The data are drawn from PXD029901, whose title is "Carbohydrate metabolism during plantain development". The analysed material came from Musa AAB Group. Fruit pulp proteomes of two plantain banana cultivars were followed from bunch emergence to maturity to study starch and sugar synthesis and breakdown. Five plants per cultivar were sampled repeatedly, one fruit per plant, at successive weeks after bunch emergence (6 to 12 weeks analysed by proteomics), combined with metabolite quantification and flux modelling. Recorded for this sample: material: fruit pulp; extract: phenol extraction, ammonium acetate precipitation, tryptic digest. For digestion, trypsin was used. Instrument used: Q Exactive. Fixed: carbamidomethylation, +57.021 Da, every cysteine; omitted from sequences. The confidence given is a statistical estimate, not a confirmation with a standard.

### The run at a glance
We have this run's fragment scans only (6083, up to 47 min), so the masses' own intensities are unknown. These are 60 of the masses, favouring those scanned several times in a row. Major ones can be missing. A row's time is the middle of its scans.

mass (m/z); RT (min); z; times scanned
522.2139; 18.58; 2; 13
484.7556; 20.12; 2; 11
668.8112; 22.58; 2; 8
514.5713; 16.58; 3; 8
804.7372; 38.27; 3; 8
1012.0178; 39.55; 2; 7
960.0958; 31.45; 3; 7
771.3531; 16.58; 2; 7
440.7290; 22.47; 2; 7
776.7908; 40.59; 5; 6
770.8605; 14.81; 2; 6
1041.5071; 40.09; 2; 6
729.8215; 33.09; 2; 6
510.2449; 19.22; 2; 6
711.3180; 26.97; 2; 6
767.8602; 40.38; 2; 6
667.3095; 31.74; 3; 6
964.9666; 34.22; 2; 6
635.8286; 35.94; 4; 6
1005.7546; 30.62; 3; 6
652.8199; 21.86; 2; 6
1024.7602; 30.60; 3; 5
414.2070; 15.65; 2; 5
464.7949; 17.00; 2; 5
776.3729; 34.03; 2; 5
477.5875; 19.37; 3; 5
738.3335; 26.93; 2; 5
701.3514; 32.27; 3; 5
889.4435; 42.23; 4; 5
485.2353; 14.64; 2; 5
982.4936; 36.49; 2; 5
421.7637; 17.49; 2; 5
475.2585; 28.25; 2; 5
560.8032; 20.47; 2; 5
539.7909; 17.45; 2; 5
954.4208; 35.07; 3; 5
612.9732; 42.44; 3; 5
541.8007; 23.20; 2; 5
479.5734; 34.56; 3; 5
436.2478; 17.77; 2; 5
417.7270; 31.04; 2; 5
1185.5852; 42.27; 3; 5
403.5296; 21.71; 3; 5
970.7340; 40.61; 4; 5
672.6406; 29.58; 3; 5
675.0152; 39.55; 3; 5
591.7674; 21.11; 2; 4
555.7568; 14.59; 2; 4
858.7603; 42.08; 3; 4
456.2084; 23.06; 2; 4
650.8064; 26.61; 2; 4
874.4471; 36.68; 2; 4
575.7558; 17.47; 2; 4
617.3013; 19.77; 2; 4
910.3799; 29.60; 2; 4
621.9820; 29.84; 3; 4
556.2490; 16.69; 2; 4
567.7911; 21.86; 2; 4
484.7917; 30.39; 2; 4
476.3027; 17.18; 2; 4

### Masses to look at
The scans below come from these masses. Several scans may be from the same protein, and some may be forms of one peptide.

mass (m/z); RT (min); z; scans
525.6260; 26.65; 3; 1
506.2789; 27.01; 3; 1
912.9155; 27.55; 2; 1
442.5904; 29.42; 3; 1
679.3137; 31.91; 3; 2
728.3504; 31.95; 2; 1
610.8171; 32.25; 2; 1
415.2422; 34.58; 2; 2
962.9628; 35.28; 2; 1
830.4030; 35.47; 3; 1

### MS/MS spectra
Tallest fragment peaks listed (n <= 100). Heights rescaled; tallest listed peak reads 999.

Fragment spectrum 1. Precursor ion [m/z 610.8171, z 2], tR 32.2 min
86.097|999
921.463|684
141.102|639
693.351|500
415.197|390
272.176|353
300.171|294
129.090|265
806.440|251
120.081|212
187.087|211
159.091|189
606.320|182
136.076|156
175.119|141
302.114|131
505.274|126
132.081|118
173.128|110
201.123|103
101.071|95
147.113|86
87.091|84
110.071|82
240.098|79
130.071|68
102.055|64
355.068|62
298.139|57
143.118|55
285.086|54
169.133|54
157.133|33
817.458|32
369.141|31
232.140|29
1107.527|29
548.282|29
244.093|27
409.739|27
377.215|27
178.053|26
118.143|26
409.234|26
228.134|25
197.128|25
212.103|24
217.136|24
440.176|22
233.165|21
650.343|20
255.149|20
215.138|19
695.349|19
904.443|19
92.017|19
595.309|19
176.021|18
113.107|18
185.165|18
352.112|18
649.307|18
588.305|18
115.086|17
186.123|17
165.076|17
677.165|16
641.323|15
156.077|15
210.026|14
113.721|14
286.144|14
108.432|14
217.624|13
Assignments:
y(1) +R 175.119
y(3) +TT 377.215
y(5) +GA 505.274
y(6) +T 606.320
y(7) +S 693.351
y(8) +L 806.440
y(9) +D 921.463
b(2) +LW 300.171
b(3) +D 415.197
y(6)-H2O 588.305
y(9)-NH3 904.443
a(2) 272.176
int. LS-CO 173.128
int. LS 201.123
int. WD 302.114
imm(L/I) 86.097
imm(W) 159.091
Candidate: LWDLSTGATTR (99%)
From: a variant or close relative of (wild Malaysian banana) hypothetical protein (GSMUA_262040.1, A0A804J2S0, Musa acuminata)

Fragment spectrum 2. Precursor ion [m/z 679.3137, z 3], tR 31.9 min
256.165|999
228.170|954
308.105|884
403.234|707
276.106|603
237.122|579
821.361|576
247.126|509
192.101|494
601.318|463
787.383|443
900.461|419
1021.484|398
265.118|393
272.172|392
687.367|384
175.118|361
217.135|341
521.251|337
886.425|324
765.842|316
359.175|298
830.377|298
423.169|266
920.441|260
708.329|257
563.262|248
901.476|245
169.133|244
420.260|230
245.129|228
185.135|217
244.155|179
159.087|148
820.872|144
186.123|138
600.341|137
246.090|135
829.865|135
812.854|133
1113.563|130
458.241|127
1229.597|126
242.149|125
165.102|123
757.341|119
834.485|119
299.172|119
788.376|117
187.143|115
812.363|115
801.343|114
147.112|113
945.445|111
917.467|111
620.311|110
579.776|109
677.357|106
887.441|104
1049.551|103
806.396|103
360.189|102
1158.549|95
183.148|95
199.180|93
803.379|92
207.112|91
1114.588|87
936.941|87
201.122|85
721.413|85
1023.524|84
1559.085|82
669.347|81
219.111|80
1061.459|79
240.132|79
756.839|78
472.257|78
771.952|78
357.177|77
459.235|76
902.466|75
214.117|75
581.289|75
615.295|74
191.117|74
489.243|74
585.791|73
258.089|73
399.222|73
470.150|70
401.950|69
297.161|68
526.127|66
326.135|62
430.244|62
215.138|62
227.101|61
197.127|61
Assignments:
y(1) +R 175.118
y(4) +SCV 521.251
y(5) +V 620.311
y(6) +W 806.396
y(7) +N 920.441
y(8) +T 1021.484
y(9) +H 1158.549
y(9)(2+) 579.776
y(10) +A 1229.597
y(10)(2+) 615.295
y(12)(2+) +AD 708.329
y(13)(2+) +D 765.842
y(14)(2+) +Q 829.865
y(15)(2+) +I 886.425
y(16)(2+) +T 936.941
b(2) +YT 265.118
y(6)-H2O 788.376
y(13)-H2O(2+) 756.839
y(14)-H2O(2+) 820.872
y(14)-NH3(2+) 821.361
b(3)-H2O 360.189
a(2) 237.122
int. IQD 357.177
y(13)-H2O(2+) iso1 757.341
Candidate: YTIQDADAHTNWVSCVR (99%)
From: (wild Malaysian banana) hypothetical protein (GSMUA_262040.1, A0A804J2S0, Musa acuminata)

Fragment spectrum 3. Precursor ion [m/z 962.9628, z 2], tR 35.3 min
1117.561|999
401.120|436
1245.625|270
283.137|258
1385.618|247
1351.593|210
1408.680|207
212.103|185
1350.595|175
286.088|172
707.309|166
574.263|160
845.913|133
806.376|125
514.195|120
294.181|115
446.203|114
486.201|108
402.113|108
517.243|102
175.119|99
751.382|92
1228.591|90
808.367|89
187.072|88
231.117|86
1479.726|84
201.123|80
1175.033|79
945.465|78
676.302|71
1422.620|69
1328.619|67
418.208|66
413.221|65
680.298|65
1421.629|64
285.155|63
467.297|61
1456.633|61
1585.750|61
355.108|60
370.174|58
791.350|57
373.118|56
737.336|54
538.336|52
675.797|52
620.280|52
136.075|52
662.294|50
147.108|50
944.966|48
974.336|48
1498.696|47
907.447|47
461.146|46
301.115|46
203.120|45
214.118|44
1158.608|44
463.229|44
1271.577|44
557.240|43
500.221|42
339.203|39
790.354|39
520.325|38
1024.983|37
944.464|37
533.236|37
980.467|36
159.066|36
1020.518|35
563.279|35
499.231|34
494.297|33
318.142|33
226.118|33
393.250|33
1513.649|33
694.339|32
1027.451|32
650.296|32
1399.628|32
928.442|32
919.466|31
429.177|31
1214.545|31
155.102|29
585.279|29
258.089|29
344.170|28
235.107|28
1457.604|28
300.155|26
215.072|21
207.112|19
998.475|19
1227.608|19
Assignments:
y(1) +R 175.119
y(5) 620.280
y(6) +S 707.309
y(7) +V 806.376
y(8) +I 919.466
y(9) +T 1020.518
y(10) +P 1117.561
y(11) +Q 1245.625
y(12) +Y 1408.680
y(13) +A 1479.726
y(15)(2+) +PN 845.913
b(2) +FS 235.107
b(4) +PN 446.203
b(5) +A 517.243
b(6) +Y 680.298
b(7) +Q 808.367
y(11)-H2O 1227.608
y(11)-NH3 1228.591
b(4)-NH3 429.177
b(5)-H2O 499.231
b(5)-NH3 500.221
b(6)-H2O 662.294
b(7)-H2O 790.354
b(7)-NH3 791.350
a(2) 207.112
a(4) 418.208
int. PNA 283.137
int. SPNA 370.174
int. PNAYQ 574.263
imm(Y) 136.075
Candidate: FSPNAYQPTIVSGSWDR (99%)
From: a variant or close relative of (wild Malaysian banana) hypothetical protein (GSMUA_262040.1, A0A804J2S0, Musa acuminata)

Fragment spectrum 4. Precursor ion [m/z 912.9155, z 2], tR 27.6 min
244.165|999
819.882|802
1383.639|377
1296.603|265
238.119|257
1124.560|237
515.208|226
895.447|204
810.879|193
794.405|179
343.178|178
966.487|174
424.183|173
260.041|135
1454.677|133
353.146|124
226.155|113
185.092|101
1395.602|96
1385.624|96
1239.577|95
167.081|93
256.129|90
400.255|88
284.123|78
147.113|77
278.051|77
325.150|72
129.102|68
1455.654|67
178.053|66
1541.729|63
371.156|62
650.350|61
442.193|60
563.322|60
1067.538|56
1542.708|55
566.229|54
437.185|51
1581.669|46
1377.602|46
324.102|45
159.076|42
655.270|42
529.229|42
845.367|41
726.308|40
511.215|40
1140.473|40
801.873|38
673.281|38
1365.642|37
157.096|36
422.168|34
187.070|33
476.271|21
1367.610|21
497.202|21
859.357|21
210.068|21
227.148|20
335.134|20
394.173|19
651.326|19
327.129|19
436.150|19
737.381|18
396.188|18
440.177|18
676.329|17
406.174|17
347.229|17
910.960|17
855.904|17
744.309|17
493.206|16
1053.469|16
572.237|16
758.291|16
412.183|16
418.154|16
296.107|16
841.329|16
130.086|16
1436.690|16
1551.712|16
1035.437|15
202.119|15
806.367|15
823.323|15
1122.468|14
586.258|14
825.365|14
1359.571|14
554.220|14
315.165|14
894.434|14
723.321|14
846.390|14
Assignments:
y(1) +K 147.113
y(2) +P 244.165
y(4) +GV 400.255
y(5) +Y 563.322
y(6) +S 650.350
y(7) +S 737.381
y(8) +G 794.405
y(9) +T 895.447
y(10) +A 966.487
y(11) +T 1067.538
y(12) +G 1124.560
y(13) +D 1239.577
y(14) +G 1296.603
y(15) +S 1383.639
y(16) +A 1454.677
y(18)(2+) +PS 819.882
b(2) +DA 187.070
b(3) +P 284.123
b(4) +S 371.156
b(5) +A 442.193
b(6) +S 529.229
b(9) +GDG 758.291
b(18) 1581.669
y(1)-H2O 129.102
y(1)-NH3 130.086
y(2)-H2O 226.155
y(15)-H2O 1365.642
y(18)-H2O(2+) 810.879
y(19)-H2O(2+) 846.390
b(4)-H2O 353.146
b(5)-H2O 424.183
b(6)-H2O 511.215
b(10)-H2O 841.329
a(2) 159.076
a(3) 256.129
int. GV 157.096
int. PS-H2O 167.081
int. PS 185.092
int. PSASGD 515.208
Candidate: DAPSASGDGTATGSSYGVPK (99%)
From: (wild Malaysian banana) hypothetical protein (GSMUA_262040.1, A0A804J2S0, Musa acuminata)

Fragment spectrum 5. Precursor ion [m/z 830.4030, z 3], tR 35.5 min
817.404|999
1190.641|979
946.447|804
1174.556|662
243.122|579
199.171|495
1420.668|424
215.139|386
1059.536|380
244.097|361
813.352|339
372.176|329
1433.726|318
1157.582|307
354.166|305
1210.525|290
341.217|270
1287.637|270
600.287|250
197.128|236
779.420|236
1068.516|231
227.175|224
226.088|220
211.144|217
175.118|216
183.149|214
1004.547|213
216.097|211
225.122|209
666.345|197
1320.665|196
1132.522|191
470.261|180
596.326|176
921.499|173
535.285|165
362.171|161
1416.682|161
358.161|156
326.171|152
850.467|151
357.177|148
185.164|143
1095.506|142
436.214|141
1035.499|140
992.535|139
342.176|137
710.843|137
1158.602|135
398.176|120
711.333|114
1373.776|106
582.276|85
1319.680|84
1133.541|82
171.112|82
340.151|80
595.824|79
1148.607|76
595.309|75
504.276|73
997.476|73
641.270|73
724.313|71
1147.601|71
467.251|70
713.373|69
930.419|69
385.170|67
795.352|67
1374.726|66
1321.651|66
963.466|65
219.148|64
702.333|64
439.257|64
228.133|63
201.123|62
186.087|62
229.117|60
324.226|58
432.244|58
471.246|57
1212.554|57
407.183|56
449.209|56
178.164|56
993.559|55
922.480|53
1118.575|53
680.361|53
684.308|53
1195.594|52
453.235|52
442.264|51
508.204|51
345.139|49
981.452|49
Assignments:
y(1) +R 175.118
y(4) +SSS 436.214
y(5) +V 535.285
y(7) +MI 779.420
y(9) +SD 981.452
y(10) +N 1095.506
y(11) +D 1210.525
y(13) +PI 1420.668
y(13)(2+) 710.843
b(6) 641.270
b(8) +TA 813.352
b(8)(2+) 407.183
b(10) +IA 997.476
b(11) +A 1068.516
y(9)-H2O 963.466
y(13)-NH3(2+) 702.333
b(7)-H2O 724.313
b(8)-H2O 795.352
b(8)-H2O(2+) 398.176
Candidate: GHTDMVTAIAAPIDNSDMIVSSSR selected as M+1 (90%)
From: (wild Malaysian banana) hypothetical protein (GSMUA_262040.1, A0A804J2S0, Musa acuminata)

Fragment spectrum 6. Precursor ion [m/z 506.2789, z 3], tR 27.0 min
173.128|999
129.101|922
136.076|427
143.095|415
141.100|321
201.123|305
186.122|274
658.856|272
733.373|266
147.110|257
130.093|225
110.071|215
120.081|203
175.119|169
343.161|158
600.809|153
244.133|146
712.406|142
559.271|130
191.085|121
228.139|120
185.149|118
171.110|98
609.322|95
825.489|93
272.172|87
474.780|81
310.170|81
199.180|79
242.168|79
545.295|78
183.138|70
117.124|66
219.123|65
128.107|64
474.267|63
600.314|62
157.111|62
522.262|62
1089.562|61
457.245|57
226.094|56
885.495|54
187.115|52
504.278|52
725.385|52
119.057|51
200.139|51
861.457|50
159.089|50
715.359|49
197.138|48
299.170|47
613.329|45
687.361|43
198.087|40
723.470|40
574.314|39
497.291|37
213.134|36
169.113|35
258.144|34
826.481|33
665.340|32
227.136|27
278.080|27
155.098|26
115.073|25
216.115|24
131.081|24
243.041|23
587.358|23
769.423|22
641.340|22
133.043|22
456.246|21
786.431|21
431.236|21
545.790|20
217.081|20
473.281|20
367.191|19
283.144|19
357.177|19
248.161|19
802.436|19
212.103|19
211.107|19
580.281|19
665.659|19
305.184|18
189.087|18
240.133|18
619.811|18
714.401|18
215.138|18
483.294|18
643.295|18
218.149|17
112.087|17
Assignments:
y(1) +K 147.110
y(2) +T 248.161
y(3) +G 305.184
y(7) 733.373
y(7)(2+) 367.191
y(8) +K 861.457
y(8)(2+) 431.236
y(10) +DL 1089.562
y(10)(2+) 545.295
y(11)(2+) +Q 609.322
y(12)(2+) +V 658.856
b(2) +SI 201.123
y(1)-H2O 129.101
y(7)-H2O 715.359
y(11)-H2O(2+) 600.314
y(11)-NH3(2+) 600.809
a(2) 173.128
int. VQD 343.161
int. QDL 357.177
int. IVQD 456.246
Candidate: SIVQDLKPETTGTK (99%)
From: (wild Malaysian banana) hypothetical protein (GSMUA_262040.1, A0A804J2S0, Musa acuminata)

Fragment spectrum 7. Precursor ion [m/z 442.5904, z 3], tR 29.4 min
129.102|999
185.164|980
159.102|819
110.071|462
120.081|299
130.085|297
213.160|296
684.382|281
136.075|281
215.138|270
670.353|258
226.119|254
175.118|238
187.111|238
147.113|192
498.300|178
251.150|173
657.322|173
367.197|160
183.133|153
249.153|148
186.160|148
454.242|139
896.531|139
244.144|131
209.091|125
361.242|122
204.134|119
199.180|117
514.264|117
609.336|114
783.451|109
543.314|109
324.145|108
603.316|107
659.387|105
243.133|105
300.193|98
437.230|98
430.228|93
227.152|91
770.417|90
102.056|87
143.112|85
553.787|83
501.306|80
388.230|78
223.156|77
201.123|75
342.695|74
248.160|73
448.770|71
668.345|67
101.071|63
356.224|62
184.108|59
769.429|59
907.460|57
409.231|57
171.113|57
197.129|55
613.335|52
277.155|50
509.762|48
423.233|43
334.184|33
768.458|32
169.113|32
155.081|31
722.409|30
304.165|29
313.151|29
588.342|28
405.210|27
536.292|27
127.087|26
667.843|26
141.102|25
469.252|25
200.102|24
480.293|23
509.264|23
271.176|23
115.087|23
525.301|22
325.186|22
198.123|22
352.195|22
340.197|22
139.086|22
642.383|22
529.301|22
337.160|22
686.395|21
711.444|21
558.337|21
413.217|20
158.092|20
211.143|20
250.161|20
Assignments:
y(1) +K 147.113
y(2) +T 248.160
y(3) +L 361.242
y(4) +H 498.300
y(5) +W 684.382
y(5)(2+) 342.695
y(6) +V 783.451
y(7) +L 896.531
y(7)(2+) 448.770
b(4) 430.228
b(5) +L 543.314
b(6) +V 642.383
y(1)-H2O 129.102
y(1)-NH3 130.085
y(4)-H2O 480.293
y(5)-NH3(2+) 334.184
b(2)-H2O 226.119
b(3)-H2O 313.151
b(5)-H2O 525.301
int. SVL 300.193
int. HLT 352.195
int. WHL 437.230
imm(H) 110.071
Candidate: DKSVLVWHLTK (99%)
From: (wild Malaysian banana) hypothetical protein (GSMUA_262040.1, A0A804J2S0, Musa acuminata)

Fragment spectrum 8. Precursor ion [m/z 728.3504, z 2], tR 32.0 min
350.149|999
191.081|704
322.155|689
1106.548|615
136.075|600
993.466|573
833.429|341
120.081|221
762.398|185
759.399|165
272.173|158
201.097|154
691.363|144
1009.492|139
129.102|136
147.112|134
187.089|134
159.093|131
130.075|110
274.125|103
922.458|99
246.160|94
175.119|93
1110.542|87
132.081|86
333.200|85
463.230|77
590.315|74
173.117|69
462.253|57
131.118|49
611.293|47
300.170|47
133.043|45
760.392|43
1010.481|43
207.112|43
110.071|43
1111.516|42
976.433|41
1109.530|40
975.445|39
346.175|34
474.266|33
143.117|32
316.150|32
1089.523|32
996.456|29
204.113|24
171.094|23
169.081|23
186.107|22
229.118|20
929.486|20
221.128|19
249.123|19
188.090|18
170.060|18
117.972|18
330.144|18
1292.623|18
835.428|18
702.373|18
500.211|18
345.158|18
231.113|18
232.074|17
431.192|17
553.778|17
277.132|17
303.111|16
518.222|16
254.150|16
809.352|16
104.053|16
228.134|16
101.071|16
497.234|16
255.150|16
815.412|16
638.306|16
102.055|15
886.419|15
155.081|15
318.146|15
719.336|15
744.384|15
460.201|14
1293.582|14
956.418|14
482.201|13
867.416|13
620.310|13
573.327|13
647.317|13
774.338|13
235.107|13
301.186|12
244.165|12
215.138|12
Assignments:
y(1) +K 147.112
y(4) +ESV 462.253
y(5) +Q 590.315
y(6) +T 691.363
y(7) +A 762.398
y(8) +A 833.429
y(9) +C 993.466
y(9)(2+) 497.234
y(10) +L 1106.548
y(10)(2+) 553.778
y(11) +W 1292.623
b(2) +YW 350.149
b(3) +L 463.230
y(1)-H2O 129.102
y(7)-H2O 744.384
y(8)-H2O 815.412
y(9)-H2O 975.445
y(10)-NH3 1089.523
y(11)-NH3(2+) 638.306
b(8)-H2O 976.433
a(2) 322.155
parent-H2O(2+) 719.336
int. CA 232.074
int. WL-CO 272.173
int. WL 300.170
int. CAA 303.111
int. ESV 316.150
int. LCA 345.158
int. WLC 460.201
imm(Q) 101.071
imm(E) 102.055
imm(C(cam)) 133.043
imm(Y) 136.075
imm(W) 159.093
Candidate: YWLCAATQESVK (99%)
From: (wild Malaysian banana) hypothetical protein (GSMUA_262040.1, A0A804J2S0, Musa acuminata)
Another precursor seems to contribute: EAFTSYGEVVEAR, 2+, precursor 729.35. Ions: y(1) 175.119, y(4) 474.266, y(6) 702.373, y(7) 759.399, y(8) 922.458, y(9) 1009.492, y(10) 1110.542

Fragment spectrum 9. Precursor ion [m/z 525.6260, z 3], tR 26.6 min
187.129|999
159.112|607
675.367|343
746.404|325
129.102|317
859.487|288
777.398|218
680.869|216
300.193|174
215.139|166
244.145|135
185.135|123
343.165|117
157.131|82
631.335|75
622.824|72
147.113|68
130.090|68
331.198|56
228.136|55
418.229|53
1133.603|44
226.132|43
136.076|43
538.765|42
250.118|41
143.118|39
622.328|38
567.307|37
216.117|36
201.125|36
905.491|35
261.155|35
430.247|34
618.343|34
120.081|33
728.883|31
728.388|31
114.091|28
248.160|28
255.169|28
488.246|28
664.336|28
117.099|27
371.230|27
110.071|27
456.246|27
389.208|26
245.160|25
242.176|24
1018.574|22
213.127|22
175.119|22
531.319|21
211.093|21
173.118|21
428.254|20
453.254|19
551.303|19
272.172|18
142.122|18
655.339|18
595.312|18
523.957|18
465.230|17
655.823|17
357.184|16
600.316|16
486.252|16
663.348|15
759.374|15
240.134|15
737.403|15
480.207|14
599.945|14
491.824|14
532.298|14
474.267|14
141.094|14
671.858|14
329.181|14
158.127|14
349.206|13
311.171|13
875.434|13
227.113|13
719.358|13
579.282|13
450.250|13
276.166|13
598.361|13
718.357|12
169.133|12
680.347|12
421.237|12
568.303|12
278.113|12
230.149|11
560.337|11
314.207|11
Assignments:
y(1) +K 147.113
y(2) +T 248.160
y(3) +T 349.206
y(4) +T 450.250
y(5) +T 551.303
y(6) +E 680.347
y(7) +P 777.398
y(8) +K 905.491
y(8)(2+) 453.254
y(9) +L 1018.574
y(10) +D 1133.603
y(10)(2+) 567.307
y(11)(2+) +Q 631.335
y(12)(2+) +V 680.869
y(13)(2+) +I 737.403
b(2) +TI 215.139
b(3) +V 314.207
y(1)-H2O 129.102
y(2)-H2O 230.149
y(3)-H2O 331.198
y(11)-H2O(2+) 622.328
y(11)-NH3(2+) 622.824
y(12)-H2O(2+) 671.858
Candidate: TIVQDLKPETTTTK (99%)
From: a variant or close relative of (wild Malaysian banana) hypothetical protein (GSMUA_262040.1, A0A804J2S0, Musa acuminata)

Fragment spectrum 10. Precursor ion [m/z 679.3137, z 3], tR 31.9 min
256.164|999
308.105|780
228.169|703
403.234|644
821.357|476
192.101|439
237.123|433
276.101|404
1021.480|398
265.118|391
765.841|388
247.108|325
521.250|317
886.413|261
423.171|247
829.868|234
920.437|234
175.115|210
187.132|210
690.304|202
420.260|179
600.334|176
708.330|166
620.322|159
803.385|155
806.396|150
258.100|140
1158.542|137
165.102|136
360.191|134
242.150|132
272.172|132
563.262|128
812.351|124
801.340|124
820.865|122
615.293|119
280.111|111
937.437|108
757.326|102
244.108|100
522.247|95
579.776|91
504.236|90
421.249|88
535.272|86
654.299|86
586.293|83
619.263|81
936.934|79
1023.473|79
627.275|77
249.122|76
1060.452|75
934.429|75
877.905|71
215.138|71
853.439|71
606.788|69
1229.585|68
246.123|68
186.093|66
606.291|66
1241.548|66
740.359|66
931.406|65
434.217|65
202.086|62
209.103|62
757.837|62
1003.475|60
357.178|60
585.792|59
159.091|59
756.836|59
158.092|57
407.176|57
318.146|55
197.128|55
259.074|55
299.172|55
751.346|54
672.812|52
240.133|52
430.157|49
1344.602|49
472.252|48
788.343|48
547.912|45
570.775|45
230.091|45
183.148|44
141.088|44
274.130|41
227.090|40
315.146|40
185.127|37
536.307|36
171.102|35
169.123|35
The same precursor as scan 2 and at about the same time. The peaks in common include scan 2's y(9)(2+), y(10), y(10)(2+), y(12)(2+), y(13)(2+), y(14)(2+), y(15)(2+) and y(16)(2+).
Assignments:
y(3) +CVR 434.217
y(4) +S 521.250
y(5) +V 620.322
y(6) +W 806.396
y(7) +N 920.437
y(8) +T 1021.480
y(9) +H 1158.542
y(9)(2+) 579.776
y(10) +A 1229.585
y(10)(2+) 615.293
y(11) +D 1344.602
y(11)(2+) 672.812
y(12)(2+) +A 708.330
y(13)(2+) +D 765.841
y(14)(2+) +Q 829.868
y(15)(2+) +I 886.413
y(16)(2+) +T 936.934
b(2) +YT 265.118
b(16)(2+) 931.406
y(1)-NH3 158.092
y(3)-NH3(2+) 209.103
y(8)-H2O 1003.475
y(9)-H2O(2+) 570.775
y(10)-H2O(2+) 606.291
y(10)-NH3(2+) 606.788
y(13)-H2O(2+) 756.836
y(13)-NH3(2+) 757.326
y(14)-H2O(2+) 820.865
y(14)-NH3(2+) 821.357
y(15)-NH3(2+) 877.905
b(2)-H2O 247.108
b(3)-H2O 360.191
a(2) 237.123
int. IQD 357.178
int. QDAD 430.157
imm(W) 159.091
y(16)(2+) iso1 937.437
Candidate: YTIQDADAHTNWVSCVR (99%)
From: (wild Malaysian banana) hypothetical protein (GSMUA_262040.1, A0A804J2S0, Musa acuminata)

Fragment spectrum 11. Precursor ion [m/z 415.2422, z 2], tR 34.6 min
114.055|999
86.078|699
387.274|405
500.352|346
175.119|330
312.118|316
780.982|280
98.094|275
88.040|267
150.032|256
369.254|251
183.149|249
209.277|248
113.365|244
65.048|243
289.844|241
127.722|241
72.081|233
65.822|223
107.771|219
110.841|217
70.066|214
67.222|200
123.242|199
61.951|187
Assignments:
y(1) +R 175.119
y(3) +VL 387.274
y(4) +L 500.352
b(1) +[Acetyl]-A 114.055
b(3)-H2O 312.118
imm(V) 72.081
imm(D) 88.040
Candidate: [Acetyl]-ADTLVLR (99%)
From: (wild Malaysian banana) hypothetical protein (GSMUA_262040.1, A0A804J2S0, Musa acuminata)

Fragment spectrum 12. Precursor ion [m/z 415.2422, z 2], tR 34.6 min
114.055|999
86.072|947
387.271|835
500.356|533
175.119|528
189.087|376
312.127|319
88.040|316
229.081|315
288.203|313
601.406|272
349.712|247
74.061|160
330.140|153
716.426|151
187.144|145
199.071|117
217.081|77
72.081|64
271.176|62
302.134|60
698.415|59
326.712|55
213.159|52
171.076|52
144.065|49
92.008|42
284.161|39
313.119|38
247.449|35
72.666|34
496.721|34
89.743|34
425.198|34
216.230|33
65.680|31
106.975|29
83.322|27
The same precursor as scan 11 and at about the same time. Shared peaks include scan 11's b(1), y(1), y(3) and y(4).
Assignments:
y(1) +R 175.119
y(2) +L 288.203
y(3) +V 387.271
y(4) +L 500.356
y(5) +T 601.406
y(6) +D 716.426
b(1) +[Acetyl]-A 114.055
b(2) +D 229.081
y(2)-NH3 271.176
y(6)-H2O 698.415
y(6)-H2O(2+) 349.712
b(4)-H2O 425.198
a(3) 302.134
int. DT-CO 189.087
int. DT-H2O 199.071
int. LV 213.159
int. DT 217.081
imm(V) 72.081
imm(T) 74.061
imm(D) 88.040
Candidate: [Acetyl]-ADTLVLR (99%)
From: (wild Malaysian banana) hypothetical protein (GSMUA_262040.1, A0A804J2S0, Musa acuminata)

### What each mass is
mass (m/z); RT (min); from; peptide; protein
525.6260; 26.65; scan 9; TIVQDLKPETTTTK; a variant or close relative of (wild Malaysian banana) hypothetical protein (A0A804J2S0)
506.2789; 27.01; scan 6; SIVQDLKPETTGTK; (wild Malaysian banana) hypothetical protein (A0A804J2S0)
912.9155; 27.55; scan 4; DAPSASGDGTATGSSYGVPK; (wild Malaysian banana) hypothetical protein (A0A804J2S0)
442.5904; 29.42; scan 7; DKSVLVWHLTK; (wild Malaysian banana) hypothetical protein (A0A804J2S0)
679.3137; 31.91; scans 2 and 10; YTIQDADAHTNWVSCVR; (wild Malaysian banana) hypothetical protein (A0A804J2S0)
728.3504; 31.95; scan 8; YWLCAATQESVK; (wild Malaysian banana) hypothetical protein (A0A804J2S0)
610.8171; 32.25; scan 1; LWDLSTGATTR; a variant or close relative of (wild Malaysian banana) hypothetical protein (A0A804J2S0)
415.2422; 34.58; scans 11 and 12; [Acetyl]-ADTLVLR; (wild Malaysian banana) hypothetical protein (A0A804J2S0)
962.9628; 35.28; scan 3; FSPNAYQPTIVSGSWDR; a variant or close relative of (wild Malaysian banana) hypothetical protein (A0A804J2S0)
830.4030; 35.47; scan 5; GHTDMVTAIAAPIDNSDMIVSSSR selected as M+1; (wild Malaysian banana) hypothetical protein (A0A804J2S0)

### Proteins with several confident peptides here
- Scans 1, 2, 3, 4, 5, 6, 7, 8, 9, 10, 11 and 12: 10 peptides of (wild Malaysian banana) hypothetical protein (GSMUA_262040.1, A0A804J2S0, Musa acuminata) or of its close relatives.